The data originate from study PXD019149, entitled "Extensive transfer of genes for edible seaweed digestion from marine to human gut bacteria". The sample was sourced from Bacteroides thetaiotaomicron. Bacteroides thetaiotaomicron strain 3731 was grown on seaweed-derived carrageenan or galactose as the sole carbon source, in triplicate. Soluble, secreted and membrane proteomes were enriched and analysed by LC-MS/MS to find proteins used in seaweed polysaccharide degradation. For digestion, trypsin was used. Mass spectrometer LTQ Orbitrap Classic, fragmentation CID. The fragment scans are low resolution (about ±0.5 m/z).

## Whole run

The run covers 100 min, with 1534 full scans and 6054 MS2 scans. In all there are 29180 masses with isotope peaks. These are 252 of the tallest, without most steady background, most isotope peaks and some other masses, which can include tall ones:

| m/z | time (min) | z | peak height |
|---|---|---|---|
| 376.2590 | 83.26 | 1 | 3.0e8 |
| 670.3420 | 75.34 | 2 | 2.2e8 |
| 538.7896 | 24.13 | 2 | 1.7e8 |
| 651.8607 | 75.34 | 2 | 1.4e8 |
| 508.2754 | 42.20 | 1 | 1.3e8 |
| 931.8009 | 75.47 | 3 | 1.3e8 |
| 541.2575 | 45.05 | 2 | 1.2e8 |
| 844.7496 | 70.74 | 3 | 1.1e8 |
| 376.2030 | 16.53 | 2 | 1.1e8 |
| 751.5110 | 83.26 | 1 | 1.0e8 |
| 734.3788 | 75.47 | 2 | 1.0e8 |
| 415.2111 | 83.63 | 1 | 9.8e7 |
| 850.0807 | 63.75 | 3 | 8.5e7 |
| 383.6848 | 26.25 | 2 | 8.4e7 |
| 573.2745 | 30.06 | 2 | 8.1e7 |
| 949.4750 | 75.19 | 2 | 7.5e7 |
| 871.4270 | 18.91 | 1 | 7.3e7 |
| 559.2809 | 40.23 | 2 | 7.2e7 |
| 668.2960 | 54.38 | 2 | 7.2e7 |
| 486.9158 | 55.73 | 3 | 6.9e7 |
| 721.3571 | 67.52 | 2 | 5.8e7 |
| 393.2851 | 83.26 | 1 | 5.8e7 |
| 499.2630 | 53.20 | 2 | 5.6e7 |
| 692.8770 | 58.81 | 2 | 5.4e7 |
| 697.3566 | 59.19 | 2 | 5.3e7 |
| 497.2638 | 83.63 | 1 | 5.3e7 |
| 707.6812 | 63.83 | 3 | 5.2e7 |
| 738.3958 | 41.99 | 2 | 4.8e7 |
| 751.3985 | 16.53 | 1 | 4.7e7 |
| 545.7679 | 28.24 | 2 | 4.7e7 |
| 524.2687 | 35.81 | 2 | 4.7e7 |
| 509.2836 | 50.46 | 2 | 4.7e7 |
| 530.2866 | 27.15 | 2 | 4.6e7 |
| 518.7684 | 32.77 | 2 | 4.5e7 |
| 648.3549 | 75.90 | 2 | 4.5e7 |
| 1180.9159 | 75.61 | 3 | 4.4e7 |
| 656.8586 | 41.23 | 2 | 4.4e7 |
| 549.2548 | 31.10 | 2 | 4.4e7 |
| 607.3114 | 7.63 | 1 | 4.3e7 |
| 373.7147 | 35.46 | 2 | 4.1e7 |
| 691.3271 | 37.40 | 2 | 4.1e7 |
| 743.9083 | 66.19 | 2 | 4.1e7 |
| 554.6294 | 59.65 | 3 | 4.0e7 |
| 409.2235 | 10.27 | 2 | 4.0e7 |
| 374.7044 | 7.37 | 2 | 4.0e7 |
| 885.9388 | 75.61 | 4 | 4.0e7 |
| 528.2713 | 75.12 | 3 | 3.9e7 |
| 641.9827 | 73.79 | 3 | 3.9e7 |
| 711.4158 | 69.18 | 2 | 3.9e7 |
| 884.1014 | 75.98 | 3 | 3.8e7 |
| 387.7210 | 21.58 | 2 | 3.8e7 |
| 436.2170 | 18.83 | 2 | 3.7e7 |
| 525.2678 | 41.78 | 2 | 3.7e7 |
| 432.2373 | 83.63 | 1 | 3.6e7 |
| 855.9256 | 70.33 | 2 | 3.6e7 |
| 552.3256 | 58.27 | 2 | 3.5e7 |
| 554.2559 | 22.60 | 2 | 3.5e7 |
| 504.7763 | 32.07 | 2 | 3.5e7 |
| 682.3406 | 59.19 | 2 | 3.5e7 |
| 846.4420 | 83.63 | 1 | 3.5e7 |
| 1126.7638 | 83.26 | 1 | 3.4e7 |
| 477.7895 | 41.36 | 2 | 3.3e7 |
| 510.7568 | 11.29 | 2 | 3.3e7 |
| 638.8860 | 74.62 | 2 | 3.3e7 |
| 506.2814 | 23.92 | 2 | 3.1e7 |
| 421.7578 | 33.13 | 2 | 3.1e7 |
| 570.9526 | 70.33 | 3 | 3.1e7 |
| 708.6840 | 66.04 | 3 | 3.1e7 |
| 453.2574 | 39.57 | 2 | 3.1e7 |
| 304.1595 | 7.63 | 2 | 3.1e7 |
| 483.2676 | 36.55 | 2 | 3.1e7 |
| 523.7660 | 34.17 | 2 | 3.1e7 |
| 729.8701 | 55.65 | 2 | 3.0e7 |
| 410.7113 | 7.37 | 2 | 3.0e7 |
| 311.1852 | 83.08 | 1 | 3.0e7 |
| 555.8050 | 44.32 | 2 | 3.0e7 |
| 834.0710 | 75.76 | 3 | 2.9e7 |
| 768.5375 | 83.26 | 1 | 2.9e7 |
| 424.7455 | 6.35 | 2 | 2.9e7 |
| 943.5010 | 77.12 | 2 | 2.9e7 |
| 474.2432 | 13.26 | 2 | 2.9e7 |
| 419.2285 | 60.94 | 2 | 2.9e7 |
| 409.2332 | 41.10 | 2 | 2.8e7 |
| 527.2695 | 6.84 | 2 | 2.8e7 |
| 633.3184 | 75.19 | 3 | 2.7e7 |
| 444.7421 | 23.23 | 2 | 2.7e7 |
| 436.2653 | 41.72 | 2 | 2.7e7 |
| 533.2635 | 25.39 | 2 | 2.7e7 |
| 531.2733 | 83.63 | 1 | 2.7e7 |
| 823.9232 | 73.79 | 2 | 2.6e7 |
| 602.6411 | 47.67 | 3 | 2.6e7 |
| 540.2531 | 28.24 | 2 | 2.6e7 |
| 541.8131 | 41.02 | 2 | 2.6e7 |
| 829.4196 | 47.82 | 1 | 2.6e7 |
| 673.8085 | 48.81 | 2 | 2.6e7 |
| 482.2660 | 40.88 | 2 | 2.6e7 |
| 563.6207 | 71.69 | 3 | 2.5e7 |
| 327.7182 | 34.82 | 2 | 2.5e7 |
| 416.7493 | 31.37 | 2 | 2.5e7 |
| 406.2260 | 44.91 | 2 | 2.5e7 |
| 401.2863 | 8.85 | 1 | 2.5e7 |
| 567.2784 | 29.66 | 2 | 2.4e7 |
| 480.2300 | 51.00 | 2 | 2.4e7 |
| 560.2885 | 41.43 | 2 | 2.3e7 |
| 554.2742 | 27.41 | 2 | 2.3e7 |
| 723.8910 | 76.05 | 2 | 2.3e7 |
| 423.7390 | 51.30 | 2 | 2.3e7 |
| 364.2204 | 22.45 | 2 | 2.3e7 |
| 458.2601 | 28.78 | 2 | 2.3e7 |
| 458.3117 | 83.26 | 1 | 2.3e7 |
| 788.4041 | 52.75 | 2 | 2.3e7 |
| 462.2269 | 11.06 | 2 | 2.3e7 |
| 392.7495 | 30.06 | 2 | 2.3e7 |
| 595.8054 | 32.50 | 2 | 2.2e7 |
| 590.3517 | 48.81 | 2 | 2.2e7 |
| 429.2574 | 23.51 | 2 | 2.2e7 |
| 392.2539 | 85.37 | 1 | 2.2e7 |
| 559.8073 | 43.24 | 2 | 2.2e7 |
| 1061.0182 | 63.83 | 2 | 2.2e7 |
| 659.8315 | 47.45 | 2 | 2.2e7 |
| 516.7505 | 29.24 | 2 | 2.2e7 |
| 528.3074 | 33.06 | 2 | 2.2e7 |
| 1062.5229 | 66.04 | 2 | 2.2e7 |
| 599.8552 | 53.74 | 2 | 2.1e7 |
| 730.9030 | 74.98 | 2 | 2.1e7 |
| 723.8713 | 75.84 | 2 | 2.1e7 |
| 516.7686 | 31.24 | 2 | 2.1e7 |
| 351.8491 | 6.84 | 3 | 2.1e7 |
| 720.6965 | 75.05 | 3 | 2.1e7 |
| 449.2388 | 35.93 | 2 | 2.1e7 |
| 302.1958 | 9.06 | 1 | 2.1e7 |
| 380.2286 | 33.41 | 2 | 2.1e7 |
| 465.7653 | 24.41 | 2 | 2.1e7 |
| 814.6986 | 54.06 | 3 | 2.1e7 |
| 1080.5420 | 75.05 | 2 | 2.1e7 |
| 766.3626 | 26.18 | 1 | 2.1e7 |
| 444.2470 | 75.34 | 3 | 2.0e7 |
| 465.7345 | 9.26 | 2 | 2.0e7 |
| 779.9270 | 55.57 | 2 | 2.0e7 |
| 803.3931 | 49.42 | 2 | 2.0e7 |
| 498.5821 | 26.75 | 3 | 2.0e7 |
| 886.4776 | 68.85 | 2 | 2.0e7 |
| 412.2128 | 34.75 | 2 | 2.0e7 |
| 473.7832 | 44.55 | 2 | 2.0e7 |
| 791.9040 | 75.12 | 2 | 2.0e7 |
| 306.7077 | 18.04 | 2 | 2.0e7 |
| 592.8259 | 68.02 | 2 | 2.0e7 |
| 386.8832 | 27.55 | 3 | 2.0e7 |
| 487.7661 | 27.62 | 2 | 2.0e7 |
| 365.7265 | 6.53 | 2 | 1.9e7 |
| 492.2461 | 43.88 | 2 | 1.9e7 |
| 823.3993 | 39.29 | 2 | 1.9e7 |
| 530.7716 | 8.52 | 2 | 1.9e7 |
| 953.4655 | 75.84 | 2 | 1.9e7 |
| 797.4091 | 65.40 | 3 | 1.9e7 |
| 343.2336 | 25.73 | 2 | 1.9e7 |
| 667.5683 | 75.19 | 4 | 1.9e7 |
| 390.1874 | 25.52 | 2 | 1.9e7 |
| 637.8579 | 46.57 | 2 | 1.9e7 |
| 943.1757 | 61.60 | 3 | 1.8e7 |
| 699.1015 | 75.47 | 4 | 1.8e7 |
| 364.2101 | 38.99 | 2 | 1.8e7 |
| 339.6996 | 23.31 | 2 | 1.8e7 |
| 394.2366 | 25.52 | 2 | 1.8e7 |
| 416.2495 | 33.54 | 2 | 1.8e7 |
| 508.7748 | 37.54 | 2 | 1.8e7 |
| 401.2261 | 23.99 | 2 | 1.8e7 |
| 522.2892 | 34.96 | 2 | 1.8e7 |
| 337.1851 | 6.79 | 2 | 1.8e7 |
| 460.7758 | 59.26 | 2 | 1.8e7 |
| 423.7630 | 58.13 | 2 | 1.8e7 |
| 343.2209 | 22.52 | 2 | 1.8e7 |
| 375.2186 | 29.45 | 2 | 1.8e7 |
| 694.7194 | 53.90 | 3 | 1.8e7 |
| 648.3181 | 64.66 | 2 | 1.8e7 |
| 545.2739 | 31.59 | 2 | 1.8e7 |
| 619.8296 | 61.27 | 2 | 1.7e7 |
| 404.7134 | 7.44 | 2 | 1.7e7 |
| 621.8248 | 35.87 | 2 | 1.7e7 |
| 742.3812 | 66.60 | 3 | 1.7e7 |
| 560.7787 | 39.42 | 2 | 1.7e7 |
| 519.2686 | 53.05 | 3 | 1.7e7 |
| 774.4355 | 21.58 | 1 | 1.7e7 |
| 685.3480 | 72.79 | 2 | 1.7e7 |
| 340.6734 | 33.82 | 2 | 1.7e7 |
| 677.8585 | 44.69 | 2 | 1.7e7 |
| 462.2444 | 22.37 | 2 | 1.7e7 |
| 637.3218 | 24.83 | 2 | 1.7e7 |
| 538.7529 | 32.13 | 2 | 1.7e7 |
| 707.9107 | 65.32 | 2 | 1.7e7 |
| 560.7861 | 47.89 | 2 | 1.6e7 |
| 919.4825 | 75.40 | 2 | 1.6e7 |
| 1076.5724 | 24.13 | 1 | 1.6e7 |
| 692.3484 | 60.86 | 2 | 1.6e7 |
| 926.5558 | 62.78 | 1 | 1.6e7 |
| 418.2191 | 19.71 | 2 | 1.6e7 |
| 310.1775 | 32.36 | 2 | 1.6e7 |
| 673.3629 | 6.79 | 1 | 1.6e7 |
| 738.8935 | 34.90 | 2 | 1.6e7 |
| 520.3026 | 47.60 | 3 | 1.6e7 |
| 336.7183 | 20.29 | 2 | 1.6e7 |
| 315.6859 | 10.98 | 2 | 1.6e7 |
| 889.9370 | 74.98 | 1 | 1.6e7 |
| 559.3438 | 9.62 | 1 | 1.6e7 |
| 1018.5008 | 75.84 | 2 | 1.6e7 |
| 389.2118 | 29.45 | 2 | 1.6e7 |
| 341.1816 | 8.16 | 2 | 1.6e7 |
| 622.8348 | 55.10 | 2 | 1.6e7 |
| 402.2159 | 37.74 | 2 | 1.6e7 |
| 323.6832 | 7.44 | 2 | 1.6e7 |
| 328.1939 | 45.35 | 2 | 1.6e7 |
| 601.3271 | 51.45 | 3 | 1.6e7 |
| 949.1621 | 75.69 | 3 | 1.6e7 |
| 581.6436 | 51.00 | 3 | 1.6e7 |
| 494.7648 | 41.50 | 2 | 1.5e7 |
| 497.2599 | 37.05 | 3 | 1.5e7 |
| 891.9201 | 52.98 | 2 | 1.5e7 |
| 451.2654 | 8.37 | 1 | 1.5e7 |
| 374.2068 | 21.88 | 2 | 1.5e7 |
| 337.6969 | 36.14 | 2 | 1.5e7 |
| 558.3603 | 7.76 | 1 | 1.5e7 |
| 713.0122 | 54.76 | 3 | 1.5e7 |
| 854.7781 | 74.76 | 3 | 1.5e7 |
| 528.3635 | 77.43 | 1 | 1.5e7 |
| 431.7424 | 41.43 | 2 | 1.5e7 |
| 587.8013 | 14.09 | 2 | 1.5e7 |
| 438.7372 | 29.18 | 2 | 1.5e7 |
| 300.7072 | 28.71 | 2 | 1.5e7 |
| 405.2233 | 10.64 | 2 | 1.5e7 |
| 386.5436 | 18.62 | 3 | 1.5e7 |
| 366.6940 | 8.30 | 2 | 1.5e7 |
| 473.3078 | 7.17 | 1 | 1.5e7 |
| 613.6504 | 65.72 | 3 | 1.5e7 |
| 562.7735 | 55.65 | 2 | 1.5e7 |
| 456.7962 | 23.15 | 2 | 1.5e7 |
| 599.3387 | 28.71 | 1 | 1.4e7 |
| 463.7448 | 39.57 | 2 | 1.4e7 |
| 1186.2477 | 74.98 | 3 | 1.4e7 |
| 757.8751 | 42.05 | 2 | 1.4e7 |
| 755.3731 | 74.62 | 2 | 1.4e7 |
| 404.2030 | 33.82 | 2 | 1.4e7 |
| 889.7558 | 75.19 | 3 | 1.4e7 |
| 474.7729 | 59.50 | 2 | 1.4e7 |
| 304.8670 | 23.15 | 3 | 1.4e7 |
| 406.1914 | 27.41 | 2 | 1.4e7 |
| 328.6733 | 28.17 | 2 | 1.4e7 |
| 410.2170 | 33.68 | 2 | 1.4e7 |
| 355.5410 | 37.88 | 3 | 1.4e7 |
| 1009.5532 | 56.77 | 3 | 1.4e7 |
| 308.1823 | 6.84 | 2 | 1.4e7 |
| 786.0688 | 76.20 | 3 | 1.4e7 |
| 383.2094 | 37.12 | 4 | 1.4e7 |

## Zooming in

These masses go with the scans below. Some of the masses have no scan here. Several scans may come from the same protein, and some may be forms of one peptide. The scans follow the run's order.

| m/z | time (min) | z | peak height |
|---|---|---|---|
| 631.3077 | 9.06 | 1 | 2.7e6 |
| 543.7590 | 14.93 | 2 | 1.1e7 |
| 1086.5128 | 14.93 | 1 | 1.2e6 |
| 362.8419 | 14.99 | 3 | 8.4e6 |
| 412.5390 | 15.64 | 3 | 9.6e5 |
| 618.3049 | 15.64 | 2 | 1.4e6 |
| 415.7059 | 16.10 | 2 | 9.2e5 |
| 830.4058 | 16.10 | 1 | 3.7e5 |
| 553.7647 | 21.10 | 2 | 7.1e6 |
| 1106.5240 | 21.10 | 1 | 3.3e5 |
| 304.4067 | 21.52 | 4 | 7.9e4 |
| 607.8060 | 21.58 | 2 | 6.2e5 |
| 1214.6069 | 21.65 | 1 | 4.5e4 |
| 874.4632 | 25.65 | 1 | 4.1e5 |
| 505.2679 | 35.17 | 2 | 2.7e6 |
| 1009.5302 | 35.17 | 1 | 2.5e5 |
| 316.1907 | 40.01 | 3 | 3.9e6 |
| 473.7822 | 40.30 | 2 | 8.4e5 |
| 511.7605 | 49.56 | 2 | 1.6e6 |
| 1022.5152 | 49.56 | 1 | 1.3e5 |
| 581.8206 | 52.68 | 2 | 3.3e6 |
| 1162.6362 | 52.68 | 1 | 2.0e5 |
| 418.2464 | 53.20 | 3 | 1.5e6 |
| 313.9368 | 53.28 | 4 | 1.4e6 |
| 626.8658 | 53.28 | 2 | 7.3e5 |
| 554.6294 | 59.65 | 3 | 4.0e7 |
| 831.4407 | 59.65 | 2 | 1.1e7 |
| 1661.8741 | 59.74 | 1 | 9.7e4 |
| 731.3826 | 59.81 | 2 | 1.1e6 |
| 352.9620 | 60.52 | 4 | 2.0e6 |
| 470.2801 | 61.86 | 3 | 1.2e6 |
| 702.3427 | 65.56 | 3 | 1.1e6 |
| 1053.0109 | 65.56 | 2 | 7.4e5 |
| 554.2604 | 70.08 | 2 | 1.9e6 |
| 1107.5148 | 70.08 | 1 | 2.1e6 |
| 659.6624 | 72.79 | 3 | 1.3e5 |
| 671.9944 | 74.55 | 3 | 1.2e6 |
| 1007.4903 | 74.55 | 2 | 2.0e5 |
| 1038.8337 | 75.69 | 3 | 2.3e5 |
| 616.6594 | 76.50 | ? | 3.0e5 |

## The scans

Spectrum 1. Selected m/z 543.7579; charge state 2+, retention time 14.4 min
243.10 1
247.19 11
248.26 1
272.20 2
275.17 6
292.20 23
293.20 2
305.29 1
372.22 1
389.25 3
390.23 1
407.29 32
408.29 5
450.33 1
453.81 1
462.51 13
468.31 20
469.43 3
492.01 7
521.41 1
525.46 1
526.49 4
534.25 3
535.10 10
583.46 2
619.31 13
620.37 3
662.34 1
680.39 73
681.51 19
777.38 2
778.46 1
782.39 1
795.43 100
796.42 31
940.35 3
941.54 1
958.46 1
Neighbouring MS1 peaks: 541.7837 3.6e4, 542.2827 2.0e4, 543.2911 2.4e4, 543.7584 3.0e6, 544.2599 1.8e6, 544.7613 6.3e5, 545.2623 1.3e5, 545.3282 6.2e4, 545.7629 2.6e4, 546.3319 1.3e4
Possible peptides: {"YKDPDYSAK": "99%"}
Source protein: AraC family transcriptional regulator (BatF92_31980, A0A0P0F2J8)
Identified fragments:
m/z 275.17: b2-NH3+
m/z 292.20: b2+
m/z 305.29: y3+
m/z 389.25: b3-H2O+
m/z 407.29: b3+
m/z 408.29: b3+ isotope
m/z 462.51: y8++
m/z 468.31: y4+
m/z 469.43: y4+ isotope
m/z 535.10: parent-H2O++
m/z 619.31: b5+
m/z 620.37: b5+ isotope
m/z 680.39: y6+
m/z 681.51: y6+ isotope
m/z 777.38: y7-H2O+
m/z 782.39: b6+
m/z 795.43: y7+
m/z 796.42: y7+ isotope
m/z 940.35: b8+
m/z 941.54: b8+ isotope

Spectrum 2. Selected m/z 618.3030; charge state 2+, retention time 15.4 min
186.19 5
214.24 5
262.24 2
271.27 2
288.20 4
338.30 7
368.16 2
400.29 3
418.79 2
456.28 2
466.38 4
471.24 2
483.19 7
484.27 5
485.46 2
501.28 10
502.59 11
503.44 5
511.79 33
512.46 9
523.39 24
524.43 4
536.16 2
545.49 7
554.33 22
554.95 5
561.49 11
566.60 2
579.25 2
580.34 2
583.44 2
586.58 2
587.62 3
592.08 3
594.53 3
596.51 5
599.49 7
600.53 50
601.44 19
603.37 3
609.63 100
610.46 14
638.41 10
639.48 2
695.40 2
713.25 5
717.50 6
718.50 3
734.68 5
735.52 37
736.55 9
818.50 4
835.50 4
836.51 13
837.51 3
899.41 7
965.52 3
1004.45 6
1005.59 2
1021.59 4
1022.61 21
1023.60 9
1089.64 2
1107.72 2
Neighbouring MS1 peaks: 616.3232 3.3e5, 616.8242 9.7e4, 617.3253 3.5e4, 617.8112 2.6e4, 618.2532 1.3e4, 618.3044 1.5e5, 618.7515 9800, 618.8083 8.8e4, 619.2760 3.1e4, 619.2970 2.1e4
Possible peptides: {"NVGETPN[Deamidated]GYRK": "99%"}
Source protein: AraC family transcriptional regulator (BatF92_31980, A0A0P0F2J8)
Identified fragments:
m/z 186.19: a2+
m/z 214.24: b2+
m/z 400.29: b4+
m/z 466.38: y3+
m/z 501.28: b5+
m/z 511.79: y9++
m/z 523.39: y4+
m/z 524.43: y4+ isotope
m/z 561.49: y10++
m/z 580.34: b6-H2O+
m/z 609.63: parent-H2O++
m/z 638.41: y5+
m/z 639.48: y5+ isotope
m/z 695.40: b7-H2O+
m/z 713.25: b7+
m/z 735.52: y6+
m/z 736.55: y6+ isotope
m/z 818.50: y7-H2O+
m/z 836.51: y7+
m/z 837.51: y7+ isotope
m/z 965.52: y8+
m/z 1022.61: y9+
m/z 1023.60: y9+ isotope
m/z 1089.64: b10+

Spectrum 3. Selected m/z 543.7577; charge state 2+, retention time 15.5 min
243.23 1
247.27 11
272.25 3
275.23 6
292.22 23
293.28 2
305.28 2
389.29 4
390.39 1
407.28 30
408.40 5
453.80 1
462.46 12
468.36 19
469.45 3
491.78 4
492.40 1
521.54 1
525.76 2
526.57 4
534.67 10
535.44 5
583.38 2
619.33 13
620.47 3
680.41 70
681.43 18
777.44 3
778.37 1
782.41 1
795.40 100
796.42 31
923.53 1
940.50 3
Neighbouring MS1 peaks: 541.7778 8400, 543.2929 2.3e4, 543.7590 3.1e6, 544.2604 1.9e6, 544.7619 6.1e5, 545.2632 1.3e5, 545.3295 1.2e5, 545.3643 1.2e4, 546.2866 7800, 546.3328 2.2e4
Same precursor as scan 1. Shared peaks include that scan's b5+, b6+, b8+, y3+, y4+, y6+, y7+ and y8++.
Possible peptides: {"YKDPDYSAK": "99%"}
Source protein: AraC family transcriptional regulator (BatF92_31980, A0A0P0F2J8)
Identified fragments:
m/z 275.23: b2-NH3+
m/z 292.22: b2+
m/z 305.28: y3+
m/z 389.29: b3-H2O+
m/z 407.28: b3+
m/z 408.40: b3+ isotope
m/z 462.46: y8++
m/z 468.36: y4+
m/z 469.45: y4+ isotope
m/z 534.67: parent-H2O++
m/z 619.33: b5+
m/z 620.47: b5+ isotope
m/z 680.41: y6+
m/z 681.43: y6+ isotope
m/z 777.44: y7-H2O+
m/z 782.41: b6+
m/z 795.40: y7+
m/z 796.42: y7+ isotope
m/z 940.50: b8+

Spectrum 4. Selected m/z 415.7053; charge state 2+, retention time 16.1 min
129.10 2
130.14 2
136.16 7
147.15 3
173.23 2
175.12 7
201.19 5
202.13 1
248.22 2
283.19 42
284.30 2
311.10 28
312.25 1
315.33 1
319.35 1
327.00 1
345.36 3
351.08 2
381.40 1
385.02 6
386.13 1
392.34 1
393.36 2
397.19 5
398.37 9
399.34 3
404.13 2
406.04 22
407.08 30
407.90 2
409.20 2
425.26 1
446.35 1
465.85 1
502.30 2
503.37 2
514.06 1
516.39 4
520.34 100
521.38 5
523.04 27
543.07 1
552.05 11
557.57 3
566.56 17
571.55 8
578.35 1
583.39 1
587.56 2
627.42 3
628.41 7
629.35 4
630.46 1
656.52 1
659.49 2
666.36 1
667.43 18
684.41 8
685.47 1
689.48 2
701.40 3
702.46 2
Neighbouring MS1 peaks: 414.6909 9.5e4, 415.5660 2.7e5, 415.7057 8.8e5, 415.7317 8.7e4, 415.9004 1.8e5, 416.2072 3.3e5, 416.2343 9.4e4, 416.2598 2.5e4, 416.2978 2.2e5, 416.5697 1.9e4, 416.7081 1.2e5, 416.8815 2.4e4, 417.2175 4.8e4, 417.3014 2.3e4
Possible peptides: {"YFNSATK": "99%"}
Source protein: LemA protein (BatF92_18690, A0A679HID2)
Identified fragments:
m/z 129.10: y1-H2O+
m/z 147.15: y1+
m/z 248.22: y2+
m/z 283.19: a2+
m/z 311.10: b2+
m/z 397.19: a3+
m/z 407.08: parent-H2O++
m/z 503.37: y5-NH3+
m/z 520.34: y5+
m/z 521.38: y5+ isotope
m/z 667.43: y6+
m/z 684.41: b6+
m/z 685.47: b6+ isotope

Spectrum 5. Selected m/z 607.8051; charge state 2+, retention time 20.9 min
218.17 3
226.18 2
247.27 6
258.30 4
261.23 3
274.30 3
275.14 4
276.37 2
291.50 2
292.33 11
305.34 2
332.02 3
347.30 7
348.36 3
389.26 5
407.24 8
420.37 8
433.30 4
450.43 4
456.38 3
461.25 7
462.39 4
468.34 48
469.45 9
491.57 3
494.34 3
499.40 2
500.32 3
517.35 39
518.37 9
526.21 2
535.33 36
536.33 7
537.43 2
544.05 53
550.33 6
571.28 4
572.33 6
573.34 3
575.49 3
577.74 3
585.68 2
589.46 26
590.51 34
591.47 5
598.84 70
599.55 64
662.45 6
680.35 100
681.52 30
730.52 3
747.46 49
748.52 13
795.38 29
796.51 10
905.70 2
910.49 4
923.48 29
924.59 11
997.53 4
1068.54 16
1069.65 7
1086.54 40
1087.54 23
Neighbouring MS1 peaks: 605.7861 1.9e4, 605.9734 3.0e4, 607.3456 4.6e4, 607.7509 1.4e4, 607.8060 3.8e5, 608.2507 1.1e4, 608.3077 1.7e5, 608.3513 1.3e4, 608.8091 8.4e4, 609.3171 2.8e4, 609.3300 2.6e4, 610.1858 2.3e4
Relative to scan 1, this peptide measures about 128.09 Da heavier. The peaks in common include that scan's y3+, y4+, y6+ and y7+. Shifted by that mass: that scan's b2+ to 420.37 (b3+ here), b3+ to 535.33 (b4+ here), b5+ to 747.46 (b6+ here), b6+ to 910.49 (b7+ here), b8+ to 1068.54 (b9+ here).
Possible peptides: {"KYKDPDYSAK": "99%"}
Source protein: AraC family transcriptional regulator (BatF92_31980, A0A0P0F2J8)
Identified fragments:
m/z 218.17: y2+
m/z 274.30: b2-H2O+
m/z 275.14: b2-NH3+
m/z 292.33: b2+ or y5++
m/z 305.34: y3+
m/z 420.37: b3+
m/z 468.34: y4+
m/z 469.45: y4+ isotope
m/z 517.35: b4-H2O+
m/z 535.33: b4+
m/z 536.33: b4+ isotope
m/z 544.05: y9++
m/z 598.84: parent-H2O++
m/z 680.35: y6+
m/z 681.52: y6+ isotope
m/z 747.46: b6+
m/z 748.52: b6+ isotope
m/z 795.38: y7+
m/z 796.51: y7+ isotope
m/z 910.49: b7+
m/z 923.48: y8+
m/z 924.59: y8+ isotope
m/z 997.53: b8+
m/z 1068.54: b9+
m/z 1069.65: b9+ isotope
m/z 1086.54: y9+
m/z 1087.54: y9+ isotope

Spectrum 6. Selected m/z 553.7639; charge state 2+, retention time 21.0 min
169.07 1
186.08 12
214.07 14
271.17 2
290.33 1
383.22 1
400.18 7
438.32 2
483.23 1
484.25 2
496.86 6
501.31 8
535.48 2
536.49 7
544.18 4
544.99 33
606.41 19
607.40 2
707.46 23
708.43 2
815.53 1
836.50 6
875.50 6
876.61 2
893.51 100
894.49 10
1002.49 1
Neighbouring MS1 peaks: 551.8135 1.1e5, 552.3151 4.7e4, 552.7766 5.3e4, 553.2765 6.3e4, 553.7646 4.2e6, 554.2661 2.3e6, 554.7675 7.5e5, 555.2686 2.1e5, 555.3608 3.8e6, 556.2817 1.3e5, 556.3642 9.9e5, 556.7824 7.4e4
Against scan 2, this peptide measures about 129.08 Da lighter. Shared peaks include that scan's b2+, b4+ and b5+. Shifted by that mass, divided by the ion's charge: scan 2's y6+ to 606.41 (y5+ here), y7+ to 707.46 (y6+ here), y8+ to 836.50 (y7+ here), y9+ to 893.51 (y8+ here), y10++ to 496.86 (y9++ here).
Possible peptides: {"NVGETPNGYR": "99%"}
Source protein: AraC family transcriptional regulator (BatF92_31980, A0A0P0F2J8)
Identified fragments:
m/z 186.08: a2+
m/z 214.07: b2+
m/z 271.17: b3+
m/z 383.22: b4-NH3+
m/z 400.18: b4+
m/z 484.25: b5-NH3+
m/z 496.86: y9++
m/z 501.31: b5+
m/z 544.99: parent-H2O++
m/z 606.41: y5+
m/z 607.40: y5+ isotope
m/z 707.46: y6+
m/z 708.43: y6+ isotope
m/z 836.50: y7+
m/z 875.50: y8-H2O+
m/z 876.61: y8-H2O+ isotope
m/z 893.51: y8+
m/z 894.49: y8+ isotope

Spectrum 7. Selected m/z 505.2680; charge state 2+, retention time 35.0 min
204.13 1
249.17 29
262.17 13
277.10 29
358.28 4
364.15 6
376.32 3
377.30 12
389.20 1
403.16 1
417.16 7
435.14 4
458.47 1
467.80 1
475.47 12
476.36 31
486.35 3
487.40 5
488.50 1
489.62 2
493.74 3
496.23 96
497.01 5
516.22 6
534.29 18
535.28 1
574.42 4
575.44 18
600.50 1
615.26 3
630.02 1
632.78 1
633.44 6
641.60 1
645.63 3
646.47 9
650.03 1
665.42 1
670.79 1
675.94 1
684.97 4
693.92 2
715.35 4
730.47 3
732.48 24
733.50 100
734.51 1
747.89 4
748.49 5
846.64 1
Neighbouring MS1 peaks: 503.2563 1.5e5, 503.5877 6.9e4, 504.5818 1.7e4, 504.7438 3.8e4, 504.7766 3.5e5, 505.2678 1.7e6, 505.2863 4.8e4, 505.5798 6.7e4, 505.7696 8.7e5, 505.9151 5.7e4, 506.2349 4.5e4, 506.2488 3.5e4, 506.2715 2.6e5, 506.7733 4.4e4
Possible peptides: {"YLSAVVN[Deamidated]SR": "99%"}
Source protein: AraC family transcriptional regulator (BatF92_31980, A0A0P0F2J8)
Identified fragments:
m/z 249.17: a2+
m/z 262.17: y2+
m/z 277.10: b2+
m/z 364.15: b3+
m/z 377.30: y3+
m/z 417.16: b4-H2O+
m/z 435.14: b4+
m/z 476.36: y4+
m/z 496.23: parent-H2O++
m/z 516.22: b5-H2O+
m/z 534.29: b5+
m/z 535.28: b5+ isotope
m/z 575.44: y5+
m/z 633.44: b6+
m/z 646.47: y6+
m/z 715.35: y7-H2O+
m/z 730.47: b7-H2O+
m/z 733.50: y7+
m/z 734.51: y7+ isotope
m/z 748.49: b7+

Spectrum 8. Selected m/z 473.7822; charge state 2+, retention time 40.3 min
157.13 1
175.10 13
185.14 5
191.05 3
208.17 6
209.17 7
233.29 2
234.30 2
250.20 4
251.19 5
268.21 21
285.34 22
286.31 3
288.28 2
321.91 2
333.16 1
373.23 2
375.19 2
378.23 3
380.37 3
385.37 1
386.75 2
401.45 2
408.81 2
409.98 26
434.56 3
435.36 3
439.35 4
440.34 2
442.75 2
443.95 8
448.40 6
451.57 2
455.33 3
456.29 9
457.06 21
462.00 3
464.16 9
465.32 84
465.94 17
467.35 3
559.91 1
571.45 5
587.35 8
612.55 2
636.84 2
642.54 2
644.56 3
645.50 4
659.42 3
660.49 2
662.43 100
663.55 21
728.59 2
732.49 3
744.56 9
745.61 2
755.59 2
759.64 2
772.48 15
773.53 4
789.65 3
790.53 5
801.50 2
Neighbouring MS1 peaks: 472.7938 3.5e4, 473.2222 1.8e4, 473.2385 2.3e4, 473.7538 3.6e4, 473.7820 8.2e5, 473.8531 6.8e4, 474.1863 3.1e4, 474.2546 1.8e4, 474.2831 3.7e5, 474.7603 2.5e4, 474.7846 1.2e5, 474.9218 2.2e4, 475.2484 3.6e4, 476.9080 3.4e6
Possible peptides: {"KRPYNLR": "90%"}
Source protein: AraC family transcriptional regulator (BatF92_31980, A0A0P0F2J8)
Identified fragments:
m/z 175.10: y1+
m/z 268.21: b2-NH3+
m/z 285.34: b2+
m/z 409.98: y6++
m/z 659.42: b5+
m/z 660.49: b5+ isotope
m/z 662.43: y5+
m/z 663.55: y5+ isotope
m/z 744.56: a6+
m/z 755.59: b6-NH3+
m/z 772.48: b6+
m/z 773.53: b6+ isotope

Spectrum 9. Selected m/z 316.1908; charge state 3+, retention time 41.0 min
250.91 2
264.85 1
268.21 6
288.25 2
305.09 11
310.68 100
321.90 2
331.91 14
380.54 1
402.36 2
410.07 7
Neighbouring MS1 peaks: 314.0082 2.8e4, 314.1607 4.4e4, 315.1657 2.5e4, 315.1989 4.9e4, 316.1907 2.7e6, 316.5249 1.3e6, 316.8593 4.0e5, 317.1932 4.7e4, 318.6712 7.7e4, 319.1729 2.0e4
Possible peptides: {"KRPYNLR": "99%"}
Source protein: AraC family transcriptional regulator (BatF92_31980, A0A0P0F2J8)
Identified fragments:
m/z 268.21: b2-NH3+
m/z 331.91: y5++
m/z 410.07: y6++

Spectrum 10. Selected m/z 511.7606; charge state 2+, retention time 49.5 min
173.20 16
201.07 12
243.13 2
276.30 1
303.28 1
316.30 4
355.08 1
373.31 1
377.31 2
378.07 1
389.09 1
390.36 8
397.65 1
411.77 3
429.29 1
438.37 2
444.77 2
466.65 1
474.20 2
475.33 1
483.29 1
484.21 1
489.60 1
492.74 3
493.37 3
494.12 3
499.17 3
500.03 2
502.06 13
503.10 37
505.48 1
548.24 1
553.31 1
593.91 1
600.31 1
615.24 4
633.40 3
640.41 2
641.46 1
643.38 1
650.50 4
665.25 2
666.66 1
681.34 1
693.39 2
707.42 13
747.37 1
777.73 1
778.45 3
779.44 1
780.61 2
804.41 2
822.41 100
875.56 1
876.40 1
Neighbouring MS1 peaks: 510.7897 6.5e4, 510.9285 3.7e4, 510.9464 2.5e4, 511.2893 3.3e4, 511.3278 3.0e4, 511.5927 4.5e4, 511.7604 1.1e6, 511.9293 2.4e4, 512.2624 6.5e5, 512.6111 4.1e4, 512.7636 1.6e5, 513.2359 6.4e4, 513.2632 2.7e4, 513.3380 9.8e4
Possible peptides: {"SIDGFLNEK": "99%"}
Source protein: NfeD family protein (KQP68_21010, A0ABD7U1N6)
Identified fragments:
m/z 173.20: a2+
m/z 201.07: b2+
m/z 316.30: b3+
m/z 390.36: y3+
m/z 411.77: y7++
m/z 503.10: parent-H2O++
m/z 615.24: b6-H2O+
m/z 650.50: y5+
m/z 707.42: y6+
m/z 822.41: y7+

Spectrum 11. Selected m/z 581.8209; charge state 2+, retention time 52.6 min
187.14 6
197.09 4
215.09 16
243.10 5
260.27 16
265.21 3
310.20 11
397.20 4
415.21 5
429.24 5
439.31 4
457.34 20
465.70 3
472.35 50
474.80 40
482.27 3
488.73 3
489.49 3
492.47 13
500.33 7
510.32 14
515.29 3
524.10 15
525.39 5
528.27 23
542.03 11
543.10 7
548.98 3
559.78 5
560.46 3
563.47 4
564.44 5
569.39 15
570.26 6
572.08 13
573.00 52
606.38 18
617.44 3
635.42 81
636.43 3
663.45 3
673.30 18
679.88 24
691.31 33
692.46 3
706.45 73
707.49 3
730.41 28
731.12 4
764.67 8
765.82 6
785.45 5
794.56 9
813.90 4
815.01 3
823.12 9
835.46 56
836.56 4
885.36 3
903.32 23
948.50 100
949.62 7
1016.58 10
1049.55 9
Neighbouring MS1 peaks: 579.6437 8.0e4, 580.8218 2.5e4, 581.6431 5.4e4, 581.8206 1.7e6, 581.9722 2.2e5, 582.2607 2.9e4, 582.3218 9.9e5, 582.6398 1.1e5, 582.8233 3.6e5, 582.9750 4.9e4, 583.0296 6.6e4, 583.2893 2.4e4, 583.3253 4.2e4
Possible peptides: {"ITLEAYPDLK": "99%"}
Source protein: LemA protein (BatF92_18690, A0A679HID2)
Identified fragments:
m/z 187.14: a2+
m/z 197.09: b2-H2O+
m/z 215.09: b2+
m/z 260.27: y2+
m/z 310.20: b3-H2O+
m/z 429.24: a4+
m/z 439.31: b4-H2O+
m/z 457.34: b4+
m/z 472.35: y4+
m/z 474.80: y8++
m/z 500.33: a5+
m/z 510.32: b5-H2O+
m/z 525.39: y9++
m/z 528.27: b5+
m/z 573.00: parent-H2O++
m/z 617.44: y5-H2O+
m/z 635.42: y5+
m/z 636.43: y5+ isotope
m/z 663.45: a6+
m/z 673.30: b6-H2O+
m/z 691.31: b6+
m/z 692.46: b6+ isotope
m/z 706.45: y6+
m/z 707.49: y6+ isotope
m/z 835.46: y7+
m/z 836.56: y7+ isotope
m/z 948.50: y8+
m/z 949.62: y8+ isotope
m/z 1016.58: b9+
m/z 1049.55: y9+

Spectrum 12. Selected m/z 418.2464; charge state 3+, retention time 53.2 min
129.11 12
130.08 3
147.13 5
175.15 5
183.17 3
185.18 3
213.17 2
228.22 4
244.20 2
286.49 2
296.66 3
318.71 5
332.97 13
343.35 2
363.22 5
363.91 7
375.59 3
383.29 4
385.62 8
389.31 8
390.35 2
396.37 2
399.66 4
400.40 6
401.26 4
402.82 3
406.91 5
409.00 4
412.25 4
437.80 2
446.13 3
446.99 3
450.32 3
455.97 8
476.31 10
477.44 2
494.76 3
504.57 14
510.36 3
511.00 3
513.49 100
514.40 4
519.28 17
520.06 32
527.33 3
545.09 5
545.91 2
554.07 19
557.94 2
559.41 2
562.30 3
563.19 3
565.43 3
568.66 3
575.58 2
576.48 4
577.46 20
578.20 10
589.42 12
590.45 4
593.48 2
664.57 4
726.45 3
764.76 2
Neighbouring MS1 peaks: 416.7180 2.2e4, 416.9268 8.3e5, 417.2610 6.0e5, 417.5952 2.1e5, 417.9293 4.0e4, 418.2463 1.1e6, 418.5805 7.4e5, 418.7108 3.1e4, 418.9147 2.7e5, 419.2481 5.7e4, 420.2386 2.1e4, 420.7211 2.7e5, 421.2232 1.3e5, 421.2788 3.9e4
Possible peptides: {"VKDALHLLTDK": "99%"}
Source protein: AraC family transcriptional regulator (BatF92_31980, A0A0P0F2J8)
Identified fragments:
m/z 129.11: y1-H2O+
m/z 147.13: y1+
m/z 228.22: b2+
m/z 332.97: b6++
m/z 363.22: y3+
m/z 389.31: b7++
m/z 455.97: y8++
m/z 476.31: y4+
m/z 477.44: y4+ isotope
m/z 504.57: y9-H2O++
m/z 513.49: y9++
m/z 527.33: b5+
m/z 554.07: b10++
m/z 577.46: y10++
m/z 589.42: y5+
m/z 590.45: y5+ isotope
m/z 726.45: y6+

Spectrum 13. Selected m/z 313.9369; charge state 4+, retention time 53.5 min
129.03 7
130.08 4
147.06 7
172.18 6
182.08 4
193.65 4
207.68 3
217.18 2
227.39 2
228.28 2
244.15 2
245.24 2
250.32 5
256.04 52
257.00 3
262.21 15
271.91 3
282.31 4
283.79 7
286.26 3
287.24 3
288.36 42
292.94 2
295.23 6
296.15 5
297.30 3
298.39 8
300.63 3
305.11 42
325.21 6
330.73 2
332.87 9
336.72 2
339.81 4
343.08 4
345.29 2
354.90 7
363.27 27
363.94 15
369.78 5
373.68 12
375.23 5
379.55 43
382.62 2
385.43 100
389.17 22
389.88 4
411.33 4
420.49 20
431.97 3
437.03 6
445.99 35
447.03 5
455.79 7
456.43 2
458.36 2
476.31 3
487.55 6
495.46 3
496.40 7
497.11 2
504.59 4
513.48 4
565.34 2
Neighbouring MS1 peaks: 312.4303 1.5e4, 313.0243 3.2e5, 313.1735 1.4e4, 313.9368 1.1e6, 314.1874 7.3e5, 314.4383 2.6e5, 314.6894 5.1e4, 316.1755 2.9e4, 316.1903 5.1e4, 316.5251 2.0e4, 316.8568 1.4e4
Same neutral mass as scan 12, in a different charge state and at about the same time. Shared peaks include scan 12's b6++, b7++, y3+ and y4+.
Possible peptides: {"VKDALHLLTDK": "99%"}
Source protein: AraC family transcriptional regulator (BatF92_31980, A0A0P0F2J8)
Identified fragments:
m/z 262.21: y2+
m/z 332.87: b6++
m/z 363.27: y3+
m/z 363.94: y6++
m/z 385.43: y10+++
m/z 389.17: b7++
m/z 420.49: y7++
m/z 445.99: b8++
m/z 476.31: y4+

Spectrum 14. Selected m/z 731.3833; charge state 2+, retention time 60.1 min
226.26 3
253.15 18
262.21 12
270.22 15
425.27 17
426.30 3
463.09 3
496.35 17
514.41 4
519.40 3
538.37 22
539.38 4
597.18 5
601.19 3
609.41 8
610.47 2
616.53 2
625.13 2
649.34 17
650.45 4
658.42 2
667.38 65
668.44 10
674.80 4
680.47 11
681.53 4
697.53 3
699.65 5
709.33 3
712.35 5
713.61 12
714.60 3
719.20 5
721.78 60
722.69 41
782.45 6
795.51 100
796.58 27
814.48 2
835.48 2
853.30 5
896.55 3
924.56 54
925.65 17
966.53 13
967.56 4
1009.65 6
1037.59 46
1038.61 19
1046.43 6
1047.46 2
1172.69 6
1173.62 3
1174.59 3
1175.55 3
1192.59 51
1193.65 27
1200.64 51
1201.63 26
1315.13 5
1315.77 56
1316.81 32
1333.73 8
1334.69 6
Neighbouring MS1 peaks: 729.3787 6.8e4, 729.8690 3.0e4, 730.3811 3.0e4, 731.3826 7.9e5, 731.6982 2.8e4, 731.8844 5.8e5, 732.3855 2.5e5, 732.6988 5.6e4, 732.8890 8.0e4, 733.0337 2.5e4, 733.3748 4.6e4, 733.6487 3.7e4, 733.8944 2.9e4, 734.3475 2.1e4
Possible peptides: {"IRPELADELYDK": "99%"}
Source protein: AraC family transcriptional regulator (BatF92_31980, A0A0P0F2J8)
Identified fragments:
m/z 253.15: b2-NH3+
m/z 262.21: y2+
m/z 270.22: b2+
m/z 425.27: y3+
m/z 426.30: y3+ isotope
m/z 496.35: b4+
m/z 538.37: y4+
m/z 539.38: y4+ isotope
m/z 609.41: b5+
m/z 610.47: b5+ isotope
m/z 649.34: y5-H2O+
m/z 667.38: y5+
m/z 668.44: y5+ isotope
m/z 680.47: b6+
m/z 681.53: b6+ isotope
m/z 782.45: y6+
m/z 795.51: b7+
m/z 796.58: b7+ isotope
m/z 835.48: y7-H2O+
m/z 896.55: a8+
m/z 924.56: b8+
m/z 925.65: b8+ isotope
m/z 966.53: y8+
m/z 967.56: y8+ isotope
m/z 1009.65: a9+
m/z 1037.59: b9+
m/z 1038.61: b9+ isotope
m/z 1172.69: a10+
m/z 1175.55: y10-NH3+
m/z 1192.59: y10+
m/z 1193.65: y10+ isotope
m/z 1200.64: b10+
m/z 1201.63: b10+ isotope
m/z 1315.77: b11+
m/z 1316.81: b11+ isotope

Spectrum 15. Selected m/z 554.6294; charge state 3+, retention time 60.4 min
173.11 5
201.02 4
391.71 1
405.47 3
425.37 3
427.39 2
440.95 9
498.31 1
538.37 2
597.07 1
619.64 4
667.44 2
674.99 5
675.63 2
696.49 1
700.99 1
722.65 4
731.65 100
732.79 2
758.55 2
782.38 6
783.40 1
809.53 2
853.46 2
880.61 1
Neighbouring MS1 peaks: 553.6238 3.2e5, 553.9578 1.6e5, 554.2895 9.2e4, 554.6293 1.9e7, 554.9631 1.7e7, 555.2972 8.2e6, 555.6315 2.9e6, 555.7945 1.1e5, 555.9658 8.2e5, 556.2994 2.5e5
Compared with scan 14, this peptide measures about 200.11 Da heavier. The peaks in common include scan 14's y3+, y4+, y5+ and y6+. Moved by the same mass: scan 14's b4+ to 696.49 (b6+ here), b5+ to 809.53 (b7+ here), b6+ to 880.61 (b8+ here).
Possible peptides: {"SLIRPELADELYDK": "99%"}
Source protein: AraC family transcriptional regulator (BatF92_31980, A0A0P0F2J8)
Identified fragments:
m/z 173.11: a2+
m/z 405.47: b7++
m/z 425.37: y3+
m/z 440.95: b8++
m/z 538.37: y4+
m/z 619.64: b11++
m/z 667.44: y5+
m/z 674.99: y11++
m/z 696.49: b6+
m/z 722.65: y12-H2O++
m/z 731.65: y12++
m/z 782.38: y6+
m/z 783.40: y6+ isotope
m/z 809.53: b7+
m/z 853.46: y7+
m/z 880.61: b8+

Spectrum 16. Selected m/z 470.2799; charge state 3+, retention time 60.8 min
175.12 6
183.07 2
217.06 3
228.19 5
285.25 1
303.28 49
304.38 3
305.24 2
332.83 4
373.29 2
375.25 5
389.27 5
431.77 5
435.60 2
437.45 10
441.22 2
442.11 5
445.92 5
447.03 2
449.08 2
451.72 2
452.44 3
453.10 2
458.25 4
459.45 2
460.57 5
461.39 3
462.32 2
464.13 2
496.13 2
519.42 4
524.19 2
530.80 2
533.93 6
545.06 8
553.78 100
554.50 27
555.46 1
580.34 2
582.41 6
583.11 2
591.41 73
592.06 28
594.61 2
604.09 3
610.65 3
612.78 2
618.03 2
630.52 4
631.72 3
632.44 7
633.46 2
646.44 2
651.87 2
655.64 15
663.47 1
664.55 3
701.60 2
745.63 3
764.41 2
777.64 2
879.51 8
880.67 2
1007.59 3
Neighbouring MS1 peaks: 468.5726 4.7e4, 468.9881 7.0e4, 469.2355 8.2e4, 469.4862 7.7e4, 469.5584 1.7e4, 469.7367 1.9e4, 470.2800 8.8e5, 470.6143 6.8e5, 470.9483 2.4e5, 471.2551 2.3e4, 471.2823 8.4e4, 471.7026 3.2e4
Against scan 13, the neutral mass is about 156.10 Da heavier. Shared peaks include scan 13's b7++ and b8++. Shifted by that mass: that scan's y3+ to 519.42 (y4+ here), y4+ to 632.44 (y5+ here).
Possible peptides: {"VKDALHLLTDKR": "99%"}
Source protein: AraC family transcriptional regulator (BatF92_31980, A0A0P0F2J8)
Identified fragments:
m/z 175.12: y1+
m/z 228.19: b2+
m/z 303.28: y2+
m/z 389.27: b7++
m/z 445.92: b8++
m/z 519.42: y4+
m/z 533.93: y9++
m/z 545.06: b10-H2O++
m/z 553.78: b10++
m/z 582.41: y10-H2O++
m/z 591.41: y10++
m/z 632.44: y5+
m/z 633.46: y5+ isotope
m/z 655.64: y11++
m/z 664.55: b6+
m/z 745.63: y6+

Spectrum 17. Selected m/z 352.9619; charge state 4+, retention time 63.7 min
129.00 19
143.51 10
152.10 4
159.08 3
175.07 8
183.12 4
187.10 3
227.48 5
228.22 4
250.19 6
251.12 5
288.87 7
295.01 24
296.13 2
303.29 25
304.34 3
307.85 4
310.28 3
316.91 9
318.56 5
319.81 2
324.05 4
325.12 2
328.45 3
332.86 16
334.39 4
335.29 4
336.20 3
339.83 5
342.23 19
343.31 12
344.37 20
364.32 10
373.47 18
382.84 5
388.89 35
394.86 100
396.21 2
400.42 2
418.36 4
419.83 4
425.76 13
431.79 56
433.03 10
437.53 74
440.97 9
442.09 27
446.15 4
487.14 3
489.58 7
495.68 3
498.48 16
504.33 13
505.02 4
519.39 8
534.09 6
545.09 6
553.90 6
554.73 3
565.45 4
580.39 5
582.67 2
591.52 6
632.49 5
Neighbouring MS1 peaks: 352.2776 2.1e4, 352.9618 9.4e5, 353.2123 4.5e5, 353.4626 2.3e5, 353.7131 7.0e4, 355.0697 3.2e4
Same neutral mass as scan 16, at another charge, but 3 min later. The peaks in common include that scan's b2+, y2+, y4+ and y5+.
Possible peptides: {"VKDALHLLTDKR": "99%"}
Source protein: AraC family transcriptional regulator (BatF92_31980, A0A0P0F2J8)
Identified fragments:
m/z 228.22: b2+
m/z 295.01: y7+++
m/z 303.29: y2+
m/z 316.91: y5++
m/z 332.86: b6++ or y8+++
m/z 373.47: y6++
m/z 388.89: y10-H2O+++ or b7++
m/z 394.86: y10+++
m/z 418.36: y3+
m/z 442.09: y7++
m/z 498.48: y8++
m/z 519.39: y4+
m/z 632.49: y5+

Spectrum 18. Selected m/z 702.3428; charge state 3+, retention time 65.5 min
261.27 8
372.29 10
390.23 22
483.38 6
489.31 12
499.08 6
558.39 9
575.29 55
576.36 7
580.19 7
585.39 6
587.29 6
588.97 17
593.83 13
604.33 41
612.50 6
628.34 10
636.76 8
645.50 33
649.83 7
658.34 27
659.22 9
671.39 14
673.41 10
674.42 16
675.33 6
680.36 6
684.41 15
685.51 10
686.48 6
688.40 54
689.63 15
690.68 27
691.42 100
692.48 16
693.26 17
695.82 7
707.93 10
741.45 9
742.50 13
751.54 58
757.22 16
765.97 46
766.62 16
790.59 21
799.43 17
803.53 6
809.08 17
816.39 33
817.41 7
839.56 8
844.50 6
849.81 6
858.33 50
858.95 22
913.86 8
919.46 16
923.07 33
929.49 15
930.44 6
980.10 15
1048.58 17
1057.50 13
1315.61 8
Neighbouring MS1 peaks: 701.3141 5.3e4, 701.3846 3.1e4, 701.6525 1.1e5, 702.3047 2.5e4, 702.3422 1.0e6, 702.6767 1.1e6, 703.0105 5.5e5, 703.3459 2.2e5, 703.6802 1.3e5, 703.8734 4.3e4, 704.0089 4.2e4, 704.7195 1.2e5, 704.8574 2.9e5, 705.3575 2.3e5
Possible peptides: {"ANQNFLQLQEEVSDVENK": "99%"}
Source protein: LemA protein (BatF92_18690, A0A679HID2)
Identified fragments:
m/z 261.27: y2+
m/z 372.29: y3-H2O+
m/z 390.23: y3+
m/z 489.31: y4+
m/z 575.29: b5+
m/z 576.36: b5+ isotope
m/z 587.29: y5-NH3+
m/z 588.97: y10++
m/z 593.83: b10++
m/z 604.33: y5+
m/z 645.50: y11++
m/z 658.34: b11++
m/z 671.39: b6-NH3+
m/z 673.41: y6-H2O+
m/z 674.42: y6-NH3+
m/z 675.33: y6-NH3+ isotope
m/z 688.40: b6+
m/z 691.42: y6+
m/z 692.48: y6+ isotope
m/z 707.93: b12++
m/z 742.50: b13-H2O++
m/z 751.54: b13++
m/z 765.97: y13++
m/z 799.43: b7-NH3+
m/z 809.08: b14++
m/z 816.39: b7+
m/z 817.41: b7+ isotope
m/z 839.56: y14++
m/z 858.33: b15++
m/z 919.46: y8+
m/z 923.07: b16++
m/z 929.49: b8+
m/z 930.44: b8+ isotope
m/z 980.10: b17++
m/z 1048.58: y9+
m/z 1057.50: b9+
m/z 1315.61: b11+

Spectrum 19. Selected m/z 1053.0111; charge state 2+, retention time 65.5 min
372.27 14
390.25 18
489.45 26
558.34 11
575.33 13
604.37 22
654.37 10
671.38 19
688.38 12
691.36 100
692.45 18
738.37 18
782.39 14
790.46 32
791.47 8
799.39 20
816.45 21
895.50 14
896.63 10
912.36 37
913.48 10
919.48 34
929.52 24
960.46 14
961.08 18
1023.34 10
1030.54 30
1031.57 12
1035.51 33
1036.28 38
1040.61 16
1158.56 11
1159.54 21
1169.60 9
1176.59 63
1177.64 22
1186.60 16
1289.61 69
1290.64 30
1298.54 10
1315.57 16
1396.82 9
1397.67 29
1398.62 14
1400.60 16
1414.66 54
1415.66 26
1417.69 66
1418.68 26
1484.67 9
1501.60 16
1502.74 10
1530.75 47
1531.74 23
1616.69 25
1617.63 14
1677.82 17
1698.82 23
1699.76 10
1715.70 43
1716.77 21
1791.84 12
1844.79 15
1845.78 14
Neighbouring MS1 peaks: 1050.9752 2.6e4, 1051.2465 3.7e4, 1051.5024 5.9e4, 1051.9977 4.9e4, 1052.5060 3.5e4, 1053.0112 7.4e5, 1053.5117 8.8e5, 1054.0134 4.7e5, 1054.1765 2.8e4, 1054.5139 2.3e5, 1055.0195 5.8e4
The same neutral mass as scan 18, at another charge and at about the same time. Recurring here: scan 18's b6+, b7+, b8+, b11+, y3+, y5+, y6+ and y8+.
Possible peptides: {"ANQNFLQLQEEVSDVENK": "99%"}
Source protein: LemA protein (BatF92_18690, A0A679HID2)
Identified fragments:
m/z 372.27: y3-H2O+
m/z 390.25: y3+
m/z 558.34: b5-NH3+
m/z 575.33: b5+
m/z 604.37: y5+
m/z 671.38: b6-NH3+
m/z 688.38: b6+
m/z 691.36: y6+
m/z 692.45: y6+ isotope
m/z 790.46: y7+
m/z 791.47: y7+ isotope
m/z 799.39: b7-NH3+
m/z 816.45: b7+
m/z 919.48: y8+
m/z 929.52: b8+
m/z 960.46: y16++
m/z 1040.61: b9-NH3+
m/z 1158.56: y10-H2O+
m/z 1159.54: y10-NH3+
m/z 1169.60: b10-NH3+
m/z 1176.59: y10+
m/z 1177.64: y10+ isotope
m/z 1186.60: b10+
m/z 1289.61: y11+
m/z 1290.64: y11+ isotope
m/z 1298.54: b11-NH3+
m/z 1315.57: b11+
m/z 1397.67: b12-NH3+
m/z 1398.62: b12-NH3+ isotope
m/z 1414.66: b12+
m/z 1415.66: b12+ isotope
m/z 1417.69: y12+
m/z 1418.68: y12+ isotope
m/z 1484.67: b13-NH3+
m/z 1530.75: y13+
m/z 1531.74: y13+ isotope
m/z 1616.69: b14+
m/z 1617.63: b14+ isotope
m/z 1677.82: y14+
m/z 1698.82: b15-NH3+
m/z 1699.76: b15-NH3+ isotope
m/z 1791.84: y15+
m/z 1844.79: b16+
m/z 1845.78: b16+ isotope

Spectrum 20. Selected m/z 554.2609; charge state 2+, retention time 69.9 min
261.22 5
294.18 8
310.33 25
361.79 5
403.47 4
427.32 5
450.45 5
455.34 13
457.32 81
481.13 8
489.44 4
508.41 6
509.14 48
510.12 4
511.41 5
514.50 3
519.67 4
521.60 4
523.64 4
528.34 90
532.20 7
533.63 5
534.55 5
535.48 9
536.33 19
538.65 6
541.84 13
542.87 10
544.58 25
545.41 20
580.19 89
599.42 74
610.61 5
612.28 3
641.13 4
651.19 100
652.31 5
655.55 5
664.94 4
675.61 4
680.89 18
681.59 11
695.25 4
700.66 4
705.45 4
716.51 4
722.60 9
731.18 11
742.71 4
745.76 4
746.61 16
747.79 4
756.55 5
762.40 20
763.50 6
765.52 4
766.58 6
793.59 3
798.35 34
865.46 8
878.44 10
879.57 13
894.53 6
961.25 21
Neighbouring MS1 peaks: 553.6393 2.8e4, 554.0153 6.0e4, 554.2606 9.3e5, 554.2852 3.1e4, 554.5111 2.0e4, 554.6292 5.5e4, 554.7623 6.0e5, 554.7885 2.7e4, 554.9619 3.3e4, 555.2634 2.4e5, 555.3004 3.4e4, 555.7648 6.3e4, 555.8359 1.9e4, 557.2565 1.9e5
Possible peptides: {"[Gln->pyro-Glu]-QSFYAAFYK": "99%"}
Source protein: AraC family transcriptional regulator (BatF92_31980, A0A0P0F2J8)
Identified fragments:
m/z 310.33: y2+
m/z 455.34: y7++
m/z 457.32: y3+
m/z 509.14: b4+
m/z 510.12: b4+ isotope
m/z 528.34: y4+
m/z 580.19: b5+
m/z 599.42: y5+
m/z 651.19: b6+
m/z 652.31: b6+ isotope
m/z 762.40: y6+
m/z 763.50: y6+ isotope
m/z 798.35: b7+
m/z 961.25: b8+

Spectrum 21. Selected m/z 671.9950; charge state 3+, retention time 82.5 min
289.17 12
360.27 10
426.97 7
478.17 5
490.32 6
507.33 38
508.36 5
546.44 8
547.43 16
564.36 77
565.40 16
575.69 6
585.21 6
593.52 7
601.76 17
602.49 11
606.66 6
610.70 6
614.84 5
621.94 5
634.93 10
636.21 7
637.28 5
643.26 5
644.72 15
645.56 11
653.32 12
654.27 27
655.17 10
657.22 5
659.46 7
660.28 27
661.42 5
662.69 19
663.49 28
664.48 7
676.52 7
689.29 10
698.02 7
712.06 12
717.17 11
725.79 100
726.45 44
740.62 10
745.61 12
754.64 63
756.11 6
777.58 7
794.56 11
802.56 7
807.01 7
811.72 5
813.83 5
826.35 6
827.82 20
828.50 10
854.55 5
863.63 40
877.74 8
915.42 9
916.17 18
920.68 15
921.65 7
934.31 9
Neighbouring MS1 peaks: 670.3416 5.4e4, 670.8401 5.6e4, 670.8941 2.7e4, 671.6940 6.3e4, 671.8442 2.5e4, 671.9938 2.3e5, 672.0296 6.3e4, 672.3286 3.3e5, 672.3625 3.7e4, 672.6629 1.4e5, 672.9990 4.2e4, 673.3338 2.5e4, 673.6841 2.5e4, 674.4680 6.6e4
Possible peptides: {"YADKNVEEISAMVGFANR": "99%"}
Source protein: AraC family transcriptional regulator (BatF92_31980, A0A0P0F2J8)
Identified fragments:
m/z 289.17: y2+
m/z 360.27: y3+
m/z 478.17: b4+
m/z 490.32: y4-NH3+
m/z 507.33: y4+
m/z 508.36: y4+ isotope
m/z 564.36: y5+
m/z 565.40: y5+ isotope
m/z 662.69: y12++
m/z 663.49: y6+
m/z 664.48: y6+ isotope
m/z 676.52: b12++
m/z 712.06: y13++
m/z 725.79: b13++
m/z 745.61: b14-H2O++
m/z 754.64: b14++
m/z 794.56: y7+
m/z 827.82: b15++
m/z 863.63: b16++
m/z 920.68: b17++

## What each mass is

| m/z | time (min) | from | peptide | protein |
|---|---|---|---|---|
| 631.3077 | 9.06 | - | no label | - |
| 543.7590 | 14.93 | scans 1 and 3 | YKDPDYSAK | AraC family transcriptional regulator (A0A0P0F2J8) |
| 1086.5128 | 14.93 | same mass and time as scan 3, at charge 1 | YKDPDYSAK | AraC family transcriptional regulator (A0A0P0F2J8) |
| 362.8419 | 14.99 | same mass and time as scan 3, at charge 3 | YKDPDYSAK | AraC family transcriptional regulator (A0A0P0F2J8) |
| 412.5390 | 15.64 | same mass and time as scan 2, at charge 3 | NVGETPN[Deamidated]GYRK | AraC family transcriptional regulator (A0A0P0F2J8) |
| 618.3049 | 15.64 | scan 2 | NVGETPN[Deamidated]GYRK | AraC family transcriptional regulator (A0A0P0F2J8) |
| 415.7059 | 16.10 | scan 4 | YFNSATK | LemA protein (A0A679HID2) |
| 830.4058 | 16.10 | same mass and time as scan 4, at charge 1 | YFNSATK | LemA protein (A0A679HID2) |
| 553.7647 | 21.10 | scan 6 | NVGETPNGYR | AraC family transcriptional regulator (A0A0P0F2J8) |
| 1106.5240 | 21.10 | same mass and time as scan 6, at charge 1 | NVGETPNGYR | AraC family transcriptional regulator (A0A0P0F2J8) |
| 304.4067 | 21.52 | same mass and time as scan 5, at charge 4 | KYKDPDYSAK | AraC family transcriptional regulator (A0A0P0F2J8) |
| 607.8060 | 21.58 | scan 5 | KYKDPDYSAK | AraC family transcriptional regulator (A0A0P0F2J8) |
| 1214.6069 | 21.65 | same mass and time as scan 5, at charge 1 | KYKDPDYSAK | AraC family transcriptional regulator (A0A0P0F2J8) |
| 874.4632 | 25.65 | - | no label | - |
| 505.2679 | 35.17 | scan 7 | YLSAVVN[Deamidated]SR | AraC family transcriptional regulator (A0A0P0F2J8) |
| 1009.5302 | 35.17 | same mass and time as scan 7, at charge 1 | YLSAVVN[Deamidated]SR | AraC family transcriptional regulator (A0A0P0F2J8) |
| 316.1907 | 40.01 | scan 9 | KRPYNLR | AraC family transcriptional regulator (A0A0P0F2J8) |
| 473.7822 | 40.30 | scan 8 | KRPYNLR | AraC family transcriptional regulator (A0A0P0F2J8) |
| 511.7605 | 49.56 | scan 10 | SIDGFLNEK | NfeD family protein (A0ABD7U1N6) |
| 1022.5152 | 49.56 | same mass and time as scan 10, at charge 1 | SIDGFLNEK | NfeD family protein (A0ABD7U1N6) |
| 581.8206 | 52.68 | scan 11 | ITLEAYPDLK | LemA protein (A0A679HID2) |
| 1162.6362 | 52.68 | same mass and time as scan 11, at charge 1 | ITLEAYPDLK | LemA protein (A0A679HID2) |
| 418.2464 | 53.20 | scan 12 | VKDALHLLTDK | AraC family transcriptional regulator (A0A0P0F2J8) |
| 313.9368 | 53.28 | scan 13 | VKDALHLLTDK | AraC family transcriptional regulator (A0A0P0F2J8) |
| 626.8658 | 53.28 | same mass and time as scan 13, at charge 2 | VKDALHLLTDK | AraC family transcriptional regulator (A0A0P0F2J8) |
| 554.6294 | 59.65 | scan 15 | SLIRPELADELYDK | AraC family transcriptional regulator (A0A0P0F2J8) |
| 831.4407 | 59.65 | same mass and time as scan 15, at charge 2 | SLIRPELADELYDK | AraC family transcriptional regulator (A0A0P0F2J8) |
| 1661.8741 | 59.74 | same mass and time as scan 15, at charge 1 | SLIRPELADELYDK | AraC family transcriptional regulator (A0A0P0F2J8) |
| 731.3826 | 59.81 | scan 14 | IRPELADELYDK | AraC family transcriptional regulator (A0A0P0F2J8) |
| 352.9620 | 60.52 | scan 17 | VKDALHLLTDKR | AraC family transcriptional regulator (A0A0P0F2J8) |
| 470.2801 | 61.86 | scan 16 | VKDALHLLTDKR | AraC family transcriptional regulator (A0A0P0F2J8) |
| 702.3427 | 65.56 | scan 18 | ANQNFLQLQEEVSDVENK | LemA protein (A0A679HID2) |
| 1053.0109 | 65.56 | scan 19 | ANQNFLQLQEEVSDVENK | LemA protein (A0A679HID2) |
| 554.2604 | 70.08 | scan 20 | [Gln->pyro-Glu]-QSFYAAFYK | AraC family transcriptional regulator (A0A0P0F2J8) |
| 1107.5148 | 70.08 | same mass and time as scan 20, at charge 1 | [Gln->pyro-Glu]-QSFYAAFYK | AraC family transcriptional regulator (A0A0P0F2J8) |
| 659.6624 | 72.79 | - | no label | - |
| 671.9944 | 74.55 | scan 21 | YADKNVEEISAMVGFANR | AraC family transcriptional regulator (A0A0P0F2J8) |
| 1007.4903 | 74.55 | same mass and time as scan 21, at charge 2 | YADKNVEEISAMVGFANR | AraC family transcriptional regulator (A0A0P0F2J8) |
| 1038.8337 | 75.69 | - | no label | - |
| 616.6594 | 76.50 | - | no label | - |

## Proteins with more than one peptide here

- Scans 1, 2, 3, 5, 6, 7, 8, 9, 12, 13, 14, 15, 16, 17, 20 and 21: 12 peptides of AraC family transcriptional regulator (BatF92_31980, A0A0P0F2J8). These scans cover residues 15-21, 32-45, 55-64, 76-84 and 98-147 of its 154 residues.
- Scans 4, 11, 18 and 19: 3 peptides of LemA protein (BatF92_18690, A0A679HID2). These scans cover residues 102-129 and 136-142 of its 218 residues.